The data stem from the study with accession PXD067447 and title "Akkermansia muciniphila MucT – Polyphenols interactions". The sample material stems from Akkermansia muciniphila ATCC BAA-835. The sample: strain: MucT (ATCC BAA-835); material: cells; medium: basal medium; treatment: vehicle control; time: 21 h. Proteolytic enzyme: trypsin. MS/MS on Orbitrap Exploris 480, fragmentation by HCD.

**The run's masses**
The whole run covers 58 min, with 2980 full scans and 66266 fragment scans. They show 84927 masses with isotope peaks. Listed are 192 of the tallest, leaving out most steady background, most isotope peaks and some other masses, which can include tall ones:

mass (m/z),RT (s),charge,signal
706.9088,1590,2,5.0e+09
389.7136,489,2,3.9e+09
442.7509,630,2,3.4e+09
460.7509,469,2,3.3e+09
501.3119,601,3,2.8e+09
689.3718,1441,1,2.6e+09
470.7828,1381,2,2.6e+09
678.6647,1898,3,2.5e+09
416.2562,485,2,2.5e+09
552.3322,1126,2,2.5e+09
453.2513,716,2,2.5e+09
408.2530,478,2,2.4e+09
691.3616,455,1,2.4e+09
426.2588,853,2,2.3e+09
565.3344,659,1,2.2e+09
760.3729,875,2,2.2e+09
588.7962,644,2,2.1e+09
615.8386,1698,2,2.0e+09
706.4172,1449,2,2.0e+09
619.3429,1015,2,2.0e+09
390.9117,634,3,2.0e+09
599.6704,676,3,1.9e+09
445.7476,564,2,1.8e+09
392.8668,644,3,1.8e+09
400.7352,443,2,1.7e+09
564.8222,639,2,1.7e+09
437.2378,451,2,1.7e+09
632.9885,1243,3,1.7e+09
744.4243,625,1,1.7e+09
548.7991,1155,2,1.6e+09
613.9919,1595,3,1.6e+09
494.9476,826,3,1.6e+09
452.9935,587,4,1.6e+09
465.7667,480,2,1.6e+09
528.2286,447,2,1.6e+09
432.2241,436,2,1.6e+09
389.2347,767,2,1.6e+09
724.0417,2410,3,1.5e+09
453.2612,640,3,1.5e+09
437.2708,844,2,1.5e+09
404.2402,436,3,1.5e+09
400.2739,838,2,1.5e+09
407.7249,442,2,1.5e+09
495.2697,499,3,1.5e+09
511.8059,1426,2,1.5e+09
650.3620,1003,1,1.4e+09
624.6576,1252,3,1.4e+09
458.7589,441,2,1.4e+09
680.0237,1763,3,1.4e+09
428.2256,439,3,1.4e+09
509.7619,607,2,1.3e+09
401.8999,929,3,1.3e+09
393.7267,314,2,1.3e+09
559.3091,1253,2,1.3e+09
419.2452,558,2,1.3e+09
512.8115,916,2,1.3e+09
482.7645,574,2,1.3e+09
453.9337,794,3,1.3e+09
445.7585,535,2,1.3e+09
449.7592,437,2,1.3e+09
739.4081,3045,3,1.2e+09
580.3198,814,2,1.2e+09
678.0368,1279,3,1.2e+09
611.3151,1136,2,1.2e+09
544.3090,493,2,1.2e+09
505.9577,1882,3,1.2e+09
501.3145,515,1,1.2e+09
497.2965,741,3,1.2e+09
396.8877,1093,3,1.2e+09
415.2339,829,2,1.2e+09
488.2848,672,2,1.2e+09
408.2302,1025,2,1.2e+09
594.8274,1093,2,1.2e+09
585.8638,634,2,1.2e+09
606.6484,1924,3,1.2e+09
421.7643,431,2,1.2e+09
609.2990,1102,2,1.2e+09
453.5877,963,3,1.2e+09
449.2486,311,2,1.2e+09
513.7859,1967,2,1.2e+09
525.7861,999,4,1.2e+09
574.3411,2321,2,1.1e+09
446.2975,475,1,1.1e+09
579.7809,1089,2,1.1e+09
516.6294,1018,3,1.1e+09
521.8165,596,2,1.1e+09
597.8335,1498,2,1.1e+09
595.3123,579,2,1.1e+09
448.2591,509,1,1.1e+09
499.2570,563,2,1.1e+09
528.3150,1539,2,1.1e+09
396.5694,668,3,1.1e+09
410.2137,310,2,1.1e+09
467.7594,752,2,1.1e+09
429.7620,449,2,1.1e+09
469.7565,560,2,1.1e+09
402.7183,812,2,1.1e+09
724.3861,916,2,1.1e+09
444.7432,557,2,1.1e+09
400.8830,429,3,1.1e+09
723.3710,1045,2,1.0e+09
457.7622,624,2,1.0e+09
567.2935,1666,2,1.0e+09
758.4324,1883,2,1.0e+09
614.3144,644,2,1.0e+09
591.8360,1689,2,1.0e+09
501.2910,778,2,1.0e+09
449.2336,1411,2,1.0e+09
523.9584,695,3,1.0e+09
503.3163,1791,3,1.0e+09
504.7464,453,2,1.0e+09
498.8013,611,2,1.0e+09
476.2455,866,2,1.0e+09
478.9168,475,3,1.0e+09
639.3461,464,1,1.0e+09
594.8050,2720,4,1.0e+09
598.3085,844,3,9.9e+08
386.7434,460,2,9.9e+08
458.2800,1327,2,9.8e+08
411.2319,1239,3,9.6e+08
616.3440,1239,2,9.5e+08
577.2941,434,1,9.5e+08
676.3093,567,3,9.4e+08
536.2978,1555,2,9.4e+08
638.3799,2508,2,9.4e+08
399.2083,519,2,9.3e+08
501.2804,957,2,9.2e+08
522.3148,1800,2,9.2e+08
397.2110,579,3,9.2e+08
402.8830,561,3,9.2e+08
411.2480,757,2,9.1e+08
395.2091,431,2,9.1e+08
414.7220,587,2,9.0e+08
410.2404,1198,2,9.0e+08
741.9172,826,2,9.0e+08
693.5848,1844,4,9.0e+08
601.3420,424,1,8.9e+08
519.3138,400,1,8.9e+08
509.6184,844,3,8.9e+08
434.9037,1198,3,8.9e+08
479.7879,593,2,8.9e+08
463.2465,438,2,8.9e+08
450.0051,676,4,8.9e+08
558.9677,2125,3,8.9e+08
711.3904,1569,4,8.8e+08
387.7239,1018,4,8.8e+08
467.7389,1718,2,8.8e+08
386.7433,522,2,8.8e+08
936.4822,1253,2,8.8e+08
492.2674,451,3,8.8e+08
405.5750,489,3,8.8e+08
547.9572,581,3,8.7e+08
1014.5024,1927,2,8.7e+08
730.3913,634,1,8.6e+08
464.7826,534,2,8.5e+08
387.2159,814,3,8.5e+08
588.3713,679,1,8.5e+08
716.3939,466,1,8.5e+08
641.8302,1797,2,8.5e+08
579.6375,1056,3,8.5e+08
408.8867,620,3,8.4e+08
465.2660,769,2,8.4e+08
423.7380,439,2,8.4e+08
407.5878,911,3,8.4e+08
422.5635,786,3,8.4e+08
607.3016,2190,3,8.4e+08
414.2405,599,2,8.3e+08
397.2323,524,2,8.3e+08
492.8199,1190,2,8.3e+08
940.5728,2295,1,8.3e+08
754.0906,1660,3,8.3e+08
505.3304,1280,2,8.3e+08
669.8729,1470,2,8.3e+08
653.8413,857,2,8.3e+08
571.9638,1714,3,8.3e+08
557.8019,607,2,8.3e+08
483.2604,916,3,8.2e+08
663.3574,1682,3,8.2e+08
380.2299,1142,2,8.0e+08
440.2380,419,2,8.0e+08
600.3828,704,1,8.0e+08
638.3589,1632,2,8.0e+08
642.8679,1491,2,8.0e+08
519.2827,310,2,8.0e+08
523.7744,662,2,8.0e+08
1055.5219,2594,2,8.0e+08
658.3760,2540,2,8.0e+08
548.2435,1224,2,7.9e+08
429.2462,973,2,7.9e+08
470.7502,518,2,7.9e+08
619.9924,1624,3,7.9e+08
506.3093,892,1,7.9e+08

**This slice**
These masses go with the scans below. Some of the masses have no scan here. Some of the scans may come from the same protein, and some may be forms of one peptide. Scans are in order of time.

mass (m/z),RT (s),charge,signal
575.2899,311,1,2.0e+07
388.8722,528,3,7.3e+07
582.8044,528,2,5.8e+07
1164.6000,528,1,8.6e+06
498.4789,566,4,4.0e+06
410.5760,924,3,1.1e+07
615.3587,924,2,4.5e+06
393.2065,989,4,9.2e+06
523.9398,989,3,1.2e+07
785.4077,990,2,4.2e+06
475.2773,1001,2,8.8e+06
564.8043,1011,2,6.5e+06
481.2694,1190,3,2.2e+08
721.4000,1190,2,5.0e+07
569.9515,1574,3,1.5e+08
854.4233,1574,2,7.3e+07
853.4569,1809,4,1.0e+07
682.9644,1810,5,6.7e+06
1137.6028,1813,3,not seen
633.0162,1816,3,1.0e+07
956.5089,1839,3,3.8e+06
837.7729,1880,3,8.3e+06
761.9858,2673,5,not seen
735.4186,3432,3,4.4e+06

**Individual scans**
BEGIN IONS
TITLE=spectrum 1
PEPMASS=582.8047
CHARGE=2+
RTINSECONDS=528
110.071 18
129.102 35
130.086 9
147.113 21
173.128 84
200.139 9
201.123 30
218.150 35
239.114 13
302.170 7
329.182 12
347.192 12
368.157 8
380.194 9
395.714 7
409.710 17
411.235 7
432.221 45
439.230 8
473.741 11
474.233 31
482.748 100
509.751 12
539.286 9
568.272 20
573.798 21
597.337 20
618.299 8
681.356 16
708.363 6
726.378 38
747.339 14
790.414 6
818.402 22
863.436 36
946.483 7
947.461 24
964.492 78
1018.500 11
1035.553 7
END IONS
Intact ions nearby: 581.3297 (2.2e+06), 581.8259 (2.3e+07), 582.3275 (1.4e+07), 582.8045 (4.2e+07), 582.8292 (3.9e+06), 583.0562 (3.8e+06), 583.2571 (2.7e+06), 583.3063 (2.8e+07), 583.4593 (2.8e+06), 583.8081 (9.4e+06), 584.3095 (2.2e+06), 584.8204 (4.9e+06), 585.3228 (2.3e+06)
Peak identities: {"y1 +K": 147.113, "y2 +A": 218.150, "y3 +E": 347.192, "y5 +LH": 597.337, "y6 +E": 726.378, "y7 +H": 863.436, "y7++": 432.221, "y8 +T": 964.492, "y8++": 482.748, "y9++ +I": 539.286, "b2 +SI": 201.123, "b3 +T": 302.170, "b4 +H": 439.230, "b5 +E": 568.272, "b6 +L": 681.356, "b7++ +H": 409.710, "b8 +E": 947.461, "b8++": 474.233, "b9 +A": 1018.500, "b9++": 509.751, "y1-H2O": 129.102, "y1-NH3": 130.086, "y2-H2O": 200.139, "y3-H2O": 329.182, "y6-H2O": 708.363, "y8-H2O": 946.483, "y8-H2O++": 473.741, "a2": 173.128, "a4": 411.235, "parent-H2O++": 573.798, "internal TH": 239.114, "internal THE": 368.157, "internal HEL": 380.194, "Imm-H": 110.071}
Leading candidate: SITHELHEAK (near certain)
From: DNA gyrase subunit B (gyrB, B2URM5)

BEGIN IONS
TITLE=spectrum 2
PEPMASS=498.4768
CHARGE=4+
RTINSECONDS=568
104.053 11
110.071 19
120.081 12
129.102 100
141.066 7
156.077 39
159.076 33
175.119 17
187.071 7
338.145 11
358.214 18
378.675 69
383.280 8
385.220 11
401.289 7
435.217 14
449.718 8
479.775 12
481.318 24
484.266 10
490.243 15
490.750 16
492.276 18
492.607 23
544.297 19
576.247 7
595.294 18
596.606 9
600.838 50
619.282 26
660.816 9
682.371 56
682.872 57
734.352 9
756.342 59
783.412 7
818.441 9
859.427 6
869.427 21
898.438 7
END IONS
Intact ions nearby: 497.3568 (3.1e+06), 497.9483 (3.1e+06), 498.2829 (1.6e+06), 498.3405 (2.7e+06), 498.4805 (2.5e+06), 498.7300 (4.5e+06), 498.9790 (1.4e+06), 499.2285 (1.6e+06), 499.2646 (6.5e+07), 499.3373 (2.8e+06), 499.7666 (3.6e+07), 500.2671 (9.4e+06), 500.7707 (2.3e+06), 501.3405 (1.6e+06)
Peak identities: no ion series assigned
Leading candidate: not identified

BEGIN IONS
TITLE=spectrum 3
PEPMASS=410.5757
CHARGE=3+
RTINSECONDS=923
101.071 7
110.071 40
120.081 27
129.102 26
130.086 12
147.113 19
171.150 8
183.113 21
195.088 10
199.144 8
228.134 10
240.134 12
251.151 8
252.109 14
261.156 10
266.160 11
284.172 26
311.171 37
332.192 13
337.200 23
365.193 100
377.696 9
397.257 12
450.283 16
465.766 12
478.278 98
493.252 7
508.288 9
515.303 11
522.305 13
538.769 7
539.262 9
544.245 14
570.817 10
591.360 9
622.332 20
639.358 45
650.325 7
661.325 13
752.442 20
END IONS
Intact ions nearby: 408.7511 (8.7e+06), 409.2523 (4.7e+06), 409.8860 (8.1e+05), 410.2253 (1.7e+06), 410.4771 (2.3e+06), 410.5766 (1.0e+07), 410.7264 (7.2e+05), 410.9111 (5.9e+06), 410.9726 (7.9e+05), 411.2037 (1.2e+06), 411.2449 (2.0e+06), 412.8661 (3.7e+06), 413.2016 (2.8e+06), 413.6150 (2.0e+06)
Peak identities: {"y1 +K": 147.113, "y2 +H": 284.172, "y3 +L": 397.257, "y5 +NQ": 639.358, "y6 +I": 752.442, "b2 +HG": 195.088, "b3 +G": 252.109, "b4 +I": 365.193, "b5 +I": 478.278, "b6 +I": 591.360, "y1-H2O": 129.102, "y1-NH3": 130.086, "y2-H2O": 266.160, "y4-NH3": 508.288, "y5-NH3": 622.332, "a4": 337.200, "a5": 450.283, "internal IN": 228.134, "internal LH": 251.151, "internal NQLH": 493.252, "Imm-Q": 101.071, "Imm-H": 110.071}
Leading candidate: HGGIIINQLHK (near certain)
From: Valine--tRNA ligase (valS, B2UMS7)

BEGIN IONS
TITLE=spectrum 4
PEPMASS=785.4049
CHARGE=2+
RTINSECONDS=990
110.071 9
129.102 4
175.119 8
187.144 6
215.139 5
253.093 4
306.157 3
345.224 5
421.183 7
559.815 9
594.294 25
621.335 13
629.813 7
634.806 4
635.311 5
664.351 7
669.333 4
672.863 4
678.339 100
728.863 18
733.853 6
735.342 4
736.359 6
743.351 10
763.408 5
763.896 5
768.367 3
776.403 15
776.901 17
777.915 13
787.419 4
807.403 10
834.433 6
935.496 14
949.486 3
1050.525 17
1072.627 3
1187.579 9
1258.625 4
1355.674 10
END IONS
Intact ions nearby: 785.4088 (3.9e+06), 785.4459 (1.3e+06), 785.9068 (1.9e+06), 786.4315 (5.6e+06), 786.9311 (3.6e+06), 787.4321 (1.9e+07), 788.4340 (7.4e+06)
Peak identities: {"y1 +R": 175.119, "y3 +IG": 345.224, "y5 +FE": 621.335, "y6 +D": 736.359, "y7 +A": 807.403, "y8 +K": 935.496, "y9 +D": 1050.525, "y10 +H": 1187.579, "y10++": 594.294, "y11 +A": 1258.625, "y11++": 629.813, "y12 +P": 1355.674, "y12++": 678.339, "y13++ +T": 728.863, "b2 +IT": 215.139, "b6": 635.311, "b7 +K": 763.408, "y12-H2O++": 669.333, "a2": 187.144, "parent-H2O++": 776.403, "internal HD": 253.093, "internal PAH": 306.157, "internal PAHD": 421.183, "Imm-H": 110.071, "parent-H2O++ isotope": 776.901}
Leading candidate: ITPAHDKADFEIGR (near certain)
From: Valine--tRNA ligase (valS, B2UMS7)

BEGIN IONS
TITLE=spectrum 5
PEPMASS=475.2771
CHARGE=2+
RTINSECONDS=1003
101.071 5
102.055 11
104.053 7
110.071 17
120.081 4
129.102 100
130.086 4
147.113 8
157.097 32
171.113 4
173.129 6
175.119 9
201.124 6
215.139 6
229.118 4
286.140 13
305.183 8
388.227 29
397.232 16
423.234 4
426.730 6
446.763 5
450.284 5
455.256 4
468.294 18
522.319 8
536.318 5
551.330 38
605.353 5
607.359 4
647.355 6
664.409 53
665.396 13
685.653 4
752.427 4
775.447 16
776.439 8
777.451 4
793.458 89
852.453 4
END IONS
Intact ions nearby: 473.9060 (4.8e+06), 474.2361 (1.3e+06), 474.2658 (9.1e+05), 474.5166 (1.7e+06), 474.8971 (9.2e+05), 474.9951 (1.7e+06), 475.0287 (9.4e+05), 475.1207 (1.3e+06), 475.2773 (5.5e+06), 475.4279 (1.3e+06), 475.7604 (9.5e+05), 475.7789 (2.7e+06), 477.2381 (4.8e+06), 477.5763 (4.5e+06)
Peak identities: {"y1 +K": 147.113, "y3 +RF": 450.284, "y4 +T": 551.330, "y5 +I": 664.409, "y6 +E": 793.458, "y6++": 397.232, "y7++ +V": 446.763, "b2 +GV": 157.097, "b3 +E": 286.140, "y1-NH3": 130.086, "y6-H2O": 775.447, "y6-H2O++": 388.227, "a2": 129.102, "internal VE-CO": 201.124, "internal IT": 215.139, "internal VE": 229.118, "Imm-E": 102.055, "Imm-F": 120.081}
Leading candidate: GVEITRFK (near certain)
From: DNA gyrase subunit B (gyrB, B2URM5)

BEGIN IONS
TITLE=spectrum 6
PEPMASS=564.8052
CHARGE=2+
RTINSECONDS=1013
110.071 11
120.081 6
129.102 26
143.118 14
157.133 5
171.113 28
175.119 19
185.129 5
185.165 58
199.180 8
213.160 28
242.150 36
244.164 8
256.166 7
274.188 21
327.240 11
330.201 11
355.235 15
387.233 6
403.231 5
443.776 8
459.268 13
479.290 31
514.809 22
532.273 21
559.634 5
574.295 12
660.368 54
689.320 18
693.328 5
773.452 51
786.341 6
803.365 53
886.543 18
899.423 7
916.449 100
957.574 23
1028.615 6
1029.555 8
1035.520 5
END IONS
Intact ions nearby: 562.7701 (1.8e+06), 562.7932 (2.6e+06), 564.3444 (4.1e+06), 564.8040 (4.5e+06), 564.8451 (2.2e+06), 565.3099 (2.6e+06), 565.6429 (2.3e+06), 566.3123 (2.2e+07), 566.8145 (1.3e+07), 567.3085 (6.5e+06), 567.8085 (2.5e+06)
Peak identities: {"y1 +R": 175.119, "y2 +V": 274.188, "y4 +NA": 459.268, "y5 +D": 574.295, "y6 +D": 689.320, "y7 +N": 803.365, "y8 +L": 916.449, "b2 +VI": 213.160, "y7-NH3": 786.341, "y8-NH3": 899.423, "a2": 185.165, "internal AV-CO": 143.118, "internal AV": 171.113}
Leading candidate: VILNDDNAVR (near certain)
From: DNA gyrase subunit B (gyrB, B2URM5)

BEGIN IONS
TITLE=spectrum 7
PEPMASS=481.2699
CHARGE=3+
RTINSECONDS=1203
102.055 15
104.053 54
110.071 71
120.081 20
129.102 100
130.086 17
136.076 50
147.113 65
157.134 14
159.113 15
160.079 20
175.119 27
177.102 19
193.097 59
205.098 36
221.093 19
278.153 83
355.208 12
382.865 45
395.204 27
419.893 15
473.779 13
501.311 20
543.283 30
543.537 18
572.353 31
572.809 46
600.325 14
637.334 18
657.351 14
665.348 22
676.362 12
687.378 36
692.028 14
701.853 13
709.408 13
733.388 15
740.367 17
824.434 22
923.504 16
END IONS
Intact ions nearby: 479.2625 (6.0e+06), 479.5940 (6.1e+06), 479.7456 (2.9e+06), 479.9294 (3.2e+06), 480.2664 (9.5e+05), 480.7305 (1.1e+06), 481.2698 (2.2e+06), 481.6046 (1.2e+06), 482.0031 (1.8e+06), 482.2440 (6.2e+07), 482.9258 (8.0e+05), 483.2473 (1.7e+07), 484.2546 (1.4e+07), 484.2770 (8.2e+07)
Peak identities: {"y1 +R": 175.119, "y4 +LNV": 501.311, "y5 +A": 572.353, "y6 +H": 709.408, "y6++": 355.208, "y7 +D": 824.434, "y8 +V": 923.504, "y10++ +YI": 600.325, "y11++ +N": 657.351, "b6": 733.388, "Imm-H": 110.071, "Imm-Y": 136.076}
Leading candidate: KNYIVDHALNVR (near certain)
From: DNA gyrase subunit B (gyrB, B2URM5)

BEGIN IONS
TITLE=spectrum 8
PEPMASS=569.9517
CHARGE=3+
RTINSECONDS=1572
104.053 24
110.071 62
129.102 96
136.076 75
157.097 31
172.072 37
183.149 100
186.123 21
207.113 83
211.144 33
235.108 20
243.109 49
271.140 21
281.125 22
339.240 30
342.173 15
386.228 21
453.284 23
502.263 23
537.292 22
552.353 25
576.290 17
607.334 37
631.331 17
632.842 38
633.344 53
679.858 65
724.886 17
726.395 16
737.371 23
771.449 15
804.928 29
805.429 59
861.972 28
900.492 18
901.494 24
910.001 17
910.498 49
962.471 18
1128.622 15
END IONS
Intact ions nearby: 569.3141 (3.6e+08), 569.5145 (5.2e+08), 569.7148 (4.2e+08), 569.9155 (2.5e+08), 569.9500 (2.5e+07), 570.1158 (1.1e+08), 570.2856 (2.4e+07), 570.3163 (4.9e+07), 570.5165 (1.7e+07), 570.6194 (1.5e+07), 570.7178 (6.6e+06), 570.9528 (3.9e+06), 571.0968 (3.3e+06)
Peak identities: {"y4": 576.290, "y7 +EEK": 962.471, "y10++ +SLV": 631.331, "y11++ +P": 679.858, "y12++ +D": 737.371, "b2 +AY": 235.108, "a2": 207.113, "Imm-Y": 136.076}
Leading candidate: AYDPSLVEEKWQSR (very likely)
From: Valine--tRNA ligase (valS, B2UMS7)
Probably mixed in: VGNAMPLKNVPLGTSVHNIEIRPGSGGK (5+), giving b2 157.097, b3 271.140, y6 502.263, y8 771.449, y9 900.492

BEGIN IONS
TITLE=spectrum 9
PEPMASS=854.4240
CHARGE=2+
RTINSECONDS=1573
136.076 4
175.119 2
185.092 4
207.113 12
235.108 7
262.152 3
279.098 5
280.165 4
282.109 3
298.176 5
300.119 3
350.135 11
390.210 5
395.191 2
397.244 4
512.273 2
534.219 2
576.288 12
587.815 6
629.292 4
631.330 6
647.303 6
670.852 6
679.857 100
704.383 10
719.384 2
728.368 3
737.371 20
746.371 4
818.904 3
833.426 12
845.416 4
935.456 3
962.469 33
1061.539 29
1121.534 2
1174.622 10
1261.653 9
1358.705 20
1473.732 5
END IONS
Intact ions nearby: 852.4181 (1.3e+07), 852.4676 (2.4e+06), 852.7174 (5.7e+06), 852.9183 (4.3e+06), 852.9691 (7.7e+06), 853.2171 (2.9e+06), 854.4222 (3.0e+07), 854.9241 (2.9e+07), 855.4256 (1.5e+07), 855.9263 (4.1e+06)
The same neutral mass as scan 8, in a different charge state and at about the same time. Shared peaks include scan 8's b2, y4, y7, y10++, y11++ and y12++.
Peak identities: {"y1 +R": 175.119, "y2 +S": 262.152, "y3 +Q": 390.210, "y4 +W": 576.288, "y5 +K": 704.383, "y6 +E": 833.426, "y7 +E": 962.469, "y8 +V": 1061.539, "y9 +L": 1174.622, "y9++": 587.815, "y10 +S": 1261.653, "y10++": 631.330, "y11 +P": 1358.705, "y11++": 679.857, "y12 +D": 1473.732, "y12++": 737.371, "y13++ +Y": 818.904, "b2 +AY": 235.108, "b3 +D": 350.135, "b5 +PS": 534.219, "b6 +L": 647.303, "b7 +V": 746.371, "y11-H2O++": 670.852, "b6-H2O": 629.292, "b7-H2O": 728.368, "a2": 207.113, "parent-H2O++": 845.416, "internal PS": 185.092, "internal YD": 279.098, "internal PSL-H2O": 280.165, "internal DPS-H2O": 282.109, "internal PSL": 298.176, "internal DPS": 300.119, "internal PSLV": 397.244, "Imm-Y": 136.076}
Leading candidate: AYDPSLVEEKWQSR (near certain)
From: Valine--tRNA ligase (valS, B2UMS7)

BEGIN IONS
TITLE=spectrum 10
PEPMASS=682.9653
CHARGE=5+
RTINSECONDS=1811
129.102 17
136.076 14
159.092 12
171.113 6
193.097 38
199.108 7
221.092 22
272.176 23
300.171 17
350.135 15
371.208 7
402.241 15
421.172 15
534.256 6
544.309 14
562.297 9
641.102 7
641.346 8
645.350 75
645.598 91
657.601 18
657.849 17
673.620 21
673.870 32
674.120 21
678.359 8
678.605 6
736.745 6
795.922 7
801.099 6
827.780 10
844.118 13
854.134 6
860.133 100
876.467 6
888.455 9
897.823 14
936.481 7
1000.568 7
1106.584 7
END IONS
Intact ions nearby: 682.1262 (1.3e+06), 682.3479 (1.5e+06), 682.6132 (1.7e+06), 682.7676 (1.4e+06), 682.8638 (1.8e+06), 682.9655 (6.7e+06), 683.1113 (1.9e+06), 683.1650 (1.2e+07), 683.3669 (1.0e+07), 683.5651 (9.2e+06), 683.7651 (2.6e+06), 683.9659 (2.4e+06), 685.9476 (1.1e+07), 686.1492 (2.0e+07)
Peak identities: {"y5": 562.297, "y7++ +LK": 402.241, "y18++": 1000.568, "y20+++ +HA": 736.745, "y23+++ +GTD": 827.780, "y24+++ +P": 860.133, "y25+++ +L": 897.823, "b2 +GY": 221.092, "b3 +E": 350.135, "b4 +A": 421.172, "b5 +L": 534.256, "a2": 193.097, "internal ALW": 371.208, "Imm-Y": 136.076, "Imm-W": 159.092}
Leading candidate: GYEALWLPGTDHAGIATQVRVEKDLKQTTGR (very likely)
From: Valine--tRNA ligase (valS, B2UMS7)

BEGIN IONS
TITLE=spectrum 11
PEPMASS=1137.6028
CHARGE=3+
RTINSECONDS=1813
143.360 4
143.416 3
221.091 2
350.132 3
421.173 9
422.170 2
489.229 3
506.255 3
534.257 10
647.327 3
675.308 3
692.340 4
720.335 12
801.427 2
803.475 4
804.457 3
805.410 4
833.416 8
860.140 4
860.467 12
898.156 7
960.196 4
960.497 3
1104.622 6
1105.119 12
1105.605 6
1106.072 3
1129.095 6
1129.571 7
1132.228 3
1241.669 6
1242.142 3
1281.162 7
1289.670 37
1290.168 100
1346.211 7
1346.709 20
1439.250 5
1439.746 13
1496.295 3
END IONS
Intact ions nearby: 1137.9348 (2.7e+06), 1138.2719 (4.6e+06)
The same neutral mass as scan 10, in a different charge state and at about the same time. Recurring here: that scan's b2, b3, b4 and b5.
Peak identities: {"y7": 803.475, "y20++": 1104.622, "y24++": 1289.670, "y25++ +L": 1346.211, "y26++ +W": 1439.250, "b2 +GY": 221.091, "b3 +E": 350.132, "b4 +A": 421.173, "b5 +L": 534.257, "b6 +W": 720.335, "b7 +L": 833.416, "y24-NH3++": 1281.162, "a6": 692.340, "y20++ isotope": 1105.119, "y24++ isotope": 1290.168, "y25++ isotope": 1346.709, "y26++ isotope": 1439.746}
Leading candidate: GYEALWLPGTDHAGIATQVRVEKDLKQTTGR (very likely)
From: Valine--tRNA ligase (valS, B2UMS7)

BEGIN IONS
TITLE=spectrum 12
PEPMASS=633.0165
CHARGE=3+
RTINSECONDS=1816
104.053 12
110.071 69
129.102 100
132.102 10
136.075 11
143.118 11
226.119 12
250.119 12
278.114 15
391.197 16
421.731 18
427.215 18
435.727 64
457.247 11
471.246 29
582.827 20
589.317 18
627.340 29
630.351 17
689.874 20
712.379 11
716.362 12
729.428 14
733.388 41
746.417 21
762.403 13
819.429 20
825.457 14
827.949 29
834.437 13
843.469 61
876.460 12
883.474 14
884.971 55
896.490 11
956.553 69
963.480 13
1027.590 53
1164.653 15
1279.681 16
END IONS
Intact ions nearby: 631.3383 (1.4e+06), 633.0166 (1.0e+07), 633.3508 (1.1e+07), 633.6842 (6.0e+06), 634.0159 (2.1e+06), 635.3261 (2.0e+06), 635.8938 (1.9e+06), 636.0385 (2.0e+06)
Against scan 7, the neutral mass is about 455.24 Da heavier. Shared peaks include that scan's b6. Shifted by that mass, divided by the ion's charge: scan 7's y1 to 630.351 (y5 here), y4 to 956.553 (y8 here), y5 to 1027.590 (y9 here), y6 to 1164.653 (y10 here), y6++ to 582.827 (y10++ here).
Peak identities: {"y1 +I": 132.102, "y5": 630.351, "y6 +V": 729.428, "y7 +N": 843.469, "y8 +L": 956.553, "y9 +A": 1027.590, "y10 +H": 1164.653, "y10++": 582.827, "y11 +D": 1279.681, "y12++ +V": 689.874, "y13++ +I": 746.417, "y14++ +Y": 827.949, "y15++ +N": 884.971, "b6": 733.388, "b7++ +H": 435.727, "b8++ +A": 471.246, "b15++": 883.474, "y7-H2O": 825.457, "y14-NH3++": 819.429, "y15-NH3++": 876.460, "b2-NH3": 226.119, "b6-NH3": 716.362, "b7-NH3++": 427.215, "parent-NH3+++": 627.340, "internal NY-CO": 250.119, "internal NY": 278.114, "internal NYI": 391.197, "Imm-H": 110.071, "Imm-Y": 136.075}
Leading candidate: KNYIVDHALNVRNLDI (near certain)
From: DNA gyrase subunit B (gyrB, B2URM5)

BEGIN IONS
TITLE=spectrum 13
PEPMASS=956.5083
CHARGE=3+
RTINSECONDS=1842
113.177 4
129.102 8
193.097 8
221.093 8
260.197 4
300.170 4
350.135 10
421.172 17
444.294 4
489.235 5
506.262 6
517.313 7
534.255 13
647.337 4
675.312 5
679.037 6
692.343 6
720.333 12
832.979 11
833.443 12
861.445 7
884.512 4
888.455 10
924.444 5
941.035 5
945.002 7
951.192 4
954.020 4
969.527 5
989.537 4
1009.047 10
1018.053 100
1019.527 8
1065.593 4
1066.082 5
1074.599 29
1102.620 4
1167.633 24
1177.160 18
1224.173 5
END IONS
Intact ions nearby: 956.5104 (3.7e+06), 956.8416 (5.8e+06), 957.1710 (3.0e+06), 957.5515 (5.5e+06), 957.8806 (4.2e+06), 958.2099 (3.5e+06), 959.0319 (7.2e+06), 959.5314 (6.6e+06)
Compared with scan 11, the neutral mass is about 543.28 Da lighter. Shared peaks include scan 11's b2, b3, b4, b5 and b6. Moved by the same mass, divided by the ion's charge: that scan's y7 to 260.197 (y2 here), y20++ to 832.979 (y15++ here), y26++ to 1167.633 (y21++ here).
Peak identities: {"y2 +LK": 260.197, "y15++": 832.979, "y18++ +GTD": 969.527, "y19++ +P": 1018.053, "y20++ +L": 1074.599, "y21++ +W": 1167.633, "y22++ +L": 1224.173, "b2 +GY": 221.093, "b3 +E": 350.135, "b4 +A": 421.172, "b5 +L": 534.255, "b6 +W": 720.333, "y1-H2O": 129.102, "y19-H2O++": 1009.047, "y20-H2O++": 1065.593, "y20-NH3++": 1066.082, "a2": 193.097, "a5": 506.262, "a6": 692.343, "internal LW": 300.170}
Leading candidate: GYEALWLPGTDHAGIATQVRVEKDLK (very likely)
From: Valine--tRNA ligase (valS, B2UMS7)

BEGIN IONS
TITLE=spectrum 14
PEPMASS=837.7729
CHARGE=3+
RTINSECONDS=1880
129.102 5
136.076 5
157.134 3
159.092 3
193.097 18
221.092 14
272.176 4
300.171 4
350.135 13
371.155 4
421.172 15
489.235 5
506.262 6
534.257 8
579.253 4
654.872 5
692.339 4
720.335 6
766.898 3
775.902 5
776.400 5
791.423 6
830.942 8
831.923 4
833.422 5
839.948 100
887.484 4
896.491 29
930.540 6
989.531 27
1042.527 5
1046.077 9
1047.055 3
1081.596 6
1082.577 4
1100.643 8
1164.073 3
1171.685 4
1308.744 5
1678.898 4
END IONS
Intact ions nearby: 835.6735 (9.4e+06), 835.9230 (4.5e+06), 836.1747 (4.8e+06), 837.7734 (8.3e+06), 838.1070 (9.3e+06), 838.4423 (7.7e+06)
Against scan 13, the neutral mass is about 356.21 Da lighter. The peaks in common include scan 13's b2, b3, b4, b5 and b6. Moved by the same mass, divided by the ion's charge: that scan's y15++ to 654.872 (y12++ here), y18++ to 791.423 (y15++ here), y19++ to 839.948 (y16++ here), y20++ to 896.491 (y17++ here), y21++ to 989.531 (y18++ here).
Peak identities: {"y8": 930.540, "y10 +GI": 1100.643, "y11 +A": 1171.685, "y12 +H": 1308.744, "y12++": 654.872, "y15++ +GTD": 791.423, "y16 +P": 1678.898, "y16++": 839.948, "y17++ +L": 896.491, "y18++ +W": 989.531, "y19++ +L": 1046.077, "y20++ +A": 1081.596, "b2 +GY": 221.092, "b3 +E": 350.135, "b4 +A": 421.172, "b5 +L": 534.257, "b6 +W": 720.335, "b7 +L": 833.422, "y1-H2O": 129.102, "y16-H2O++": 830.942, "y17-H2O++": 887.484, "a2": 193.097, "a5": 506.262, "a6": 692.339, "internal LW-CO": 272.176, "internal LW": 300.171, "internal PGTD": 371.155, "internal PGTDHA": 579.253, "Imm-Y": 136.076, "Imm-W": 159.092}
Leading candidate: GYEALWLPGTDHAGIATQVRVEK (near certain)
From: Valine--tRNA ligase (valS, B2UMS7)

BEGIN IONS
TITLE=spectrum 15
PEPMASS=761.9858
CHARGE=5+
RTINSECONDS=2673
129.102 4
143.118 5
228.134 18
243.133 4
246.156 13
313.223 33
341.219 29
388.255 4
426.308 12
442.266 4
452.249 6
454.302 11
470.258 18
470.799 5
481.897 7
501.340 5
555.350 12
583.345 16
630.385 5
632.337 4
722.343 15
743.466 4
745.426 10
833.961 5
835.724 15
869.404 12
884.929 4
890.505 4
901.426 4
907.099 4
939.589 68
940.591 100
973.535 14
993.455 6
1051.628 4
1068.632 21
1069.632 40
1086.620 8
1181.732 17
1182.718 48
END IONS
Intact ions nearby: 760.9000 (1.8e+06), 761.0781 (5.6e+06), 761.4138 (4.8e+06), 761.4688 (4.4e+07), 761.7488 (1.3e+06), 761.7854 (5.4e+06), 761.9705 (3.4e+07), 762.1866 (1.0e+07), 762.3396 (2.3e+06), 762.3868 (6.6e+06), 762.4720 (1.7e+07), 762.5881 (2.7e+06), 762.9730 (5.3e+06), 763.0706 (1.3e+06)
Peak identities: {"y2 +AR": 246.156, "b5": 632.337, "b6 +I": 745.426, "b8 +ID": 973.535, "b9 +I": 1086.620}
Leading candidate: KFNLEIIDILTPDGHVNCPEVPKLHGM[Oxidation]DRFDAR (toss-up)
From: a variant or close relative of Valine--tRNA ligase (valS, B2UMS7), if the peptide is right
Probably mixed in: LGGILEPVLEIQLK (2+), giving b3 228.134, b4 341.219, y3 388.255, b5 454.302, y4 501.340, b6 583.345, y5 630.385, y6 743.466, y8 939.589, y9 1068.632

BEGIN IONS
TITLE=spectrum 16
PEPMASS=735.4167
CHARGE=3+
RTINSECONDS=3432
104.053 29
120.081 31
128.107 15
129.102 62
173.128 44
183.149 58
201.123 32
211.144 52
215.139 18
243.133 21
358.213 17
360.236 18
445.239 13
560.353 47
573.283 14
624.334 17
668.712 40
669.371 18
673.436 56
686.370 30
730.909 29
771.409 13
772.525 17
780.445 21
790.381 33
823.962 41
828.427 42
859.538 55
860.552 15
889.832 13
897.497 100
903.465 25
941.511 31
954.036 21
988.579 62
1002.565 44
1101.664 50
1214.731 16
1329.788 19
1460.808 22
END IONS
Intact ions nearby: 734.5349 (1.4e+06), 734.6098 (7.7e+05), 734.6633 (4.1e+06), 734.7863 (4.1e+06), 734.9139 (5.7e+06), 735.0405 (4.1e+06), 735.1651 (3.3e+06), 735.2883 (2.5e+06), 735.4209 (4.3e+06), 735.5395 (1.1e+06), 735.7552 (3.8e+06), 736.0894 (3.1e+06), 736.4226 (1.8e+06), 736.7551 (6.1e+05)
Peak identities: {"y3 +GKR": 360.236, "y5 +SI": 560.353, "y6 +I": 673.436, "y8 +SV": 859.538, "y9 +E": 988.579, "y10 +L": 1101.664, "y13 +MDI": 1460.808, "y13++": 730.909, "y14++ +V": 780.445, "y15++ +S": 823.962, "y16++ +F": 897.497, "y17++ +L": 954.036, "y18++ +P": 1002.565, "y18+++": 668.712, "b2 +VT": 201.123, "a2": 173.128, "internal PL-CO": 183.149, "internal PL": 211.144, "internal LE-CO": 215.139, "internal LE": 243.133, "internal PLF": 358.213, "Imm-M": 104.053, "Imm-F": 120.081}
Leading candidate: VTPLFSVMDILESVISIGKR (near certain)
From: DNA gyrase subunit B (gyrB, B2URM5)

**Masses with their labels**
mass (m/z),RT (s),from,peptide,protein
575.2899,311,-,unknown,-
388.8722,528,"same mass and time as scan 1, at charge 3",SITHELHEAK,gyrB
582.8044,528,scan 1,SITHELHEAK,gyrB
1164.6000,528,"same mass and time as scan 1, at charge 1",SITHELHEAK,gyrB
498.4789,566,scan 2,unknown,-
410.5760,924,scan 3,HGGIIINQLHK,valS
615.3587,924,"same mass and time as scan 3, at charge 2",HGGIIINQLHK,valS
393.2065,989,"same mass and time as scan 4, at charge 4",ITPAHDKADFEIGR,valS
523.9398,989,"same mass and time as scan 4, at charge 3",ITPAHDKADFEIGR,valS
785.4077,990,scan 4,ITPAHDKADFEIGR,valS
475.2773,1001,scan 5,GVEITRFK,gyrB
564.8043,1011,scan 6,VILNDDNAVR,gyrB
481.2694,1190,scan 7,KNYIVDHALNVR,gyrB
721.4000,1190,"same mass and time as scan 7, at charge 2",KNYIVDHALNVR,gyrB
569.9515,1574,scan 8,AYDPSLVEEKWQSR,valS
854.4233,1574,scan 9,AYDPSLVEEKWQSR,valS
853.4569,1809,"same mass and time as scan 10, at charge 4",GYEALWLPGTDHAGIATQVRVEKDLKQTTGR,valS
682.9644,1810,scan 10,GYEALWLPGTDHAGIATQVRVEKDLKQTTGR,valS
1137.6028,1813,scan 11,GYEALWLPGTDHAGIATQVRVEKDLKQTTGR,valS
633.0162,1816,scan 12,KNYIVDHALNVRNLDI,gyrB
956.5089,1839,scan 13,GYEALWLPGTDHAGIATQVRVEKDLK,valS
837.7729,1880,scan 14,GYEALWLPGTDHAGIATQVRVEK,valS
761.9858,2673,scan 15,KFNLEIIDILTPDGHVNCPEVPKLHGM[Oxidation]DRFDAR (uncertain),"a variant or close relative of valS, if the peptide is right"
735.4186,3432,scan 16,VTPLFSVMDILESVISIGKR,gyrB

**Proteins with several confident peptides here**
- Scans 1, 5, 6, 7, 12 and 16: 6 peptides of DNA gyrase subunit B (gyrB, B2URM5). These scans cover residues 711-720, 759-786, 811-820 and 837-852 of its 852 residues.
- Scans 3, 4, 8, 9, 10, 11, 13 and 14: 6 peptides of Valine--tRNA ligase (valS, B2UMS7). These scans cover residues 7-20, 73-103, 124-134 and 275-288 of its 890 residues. Scan 15 may belong here too.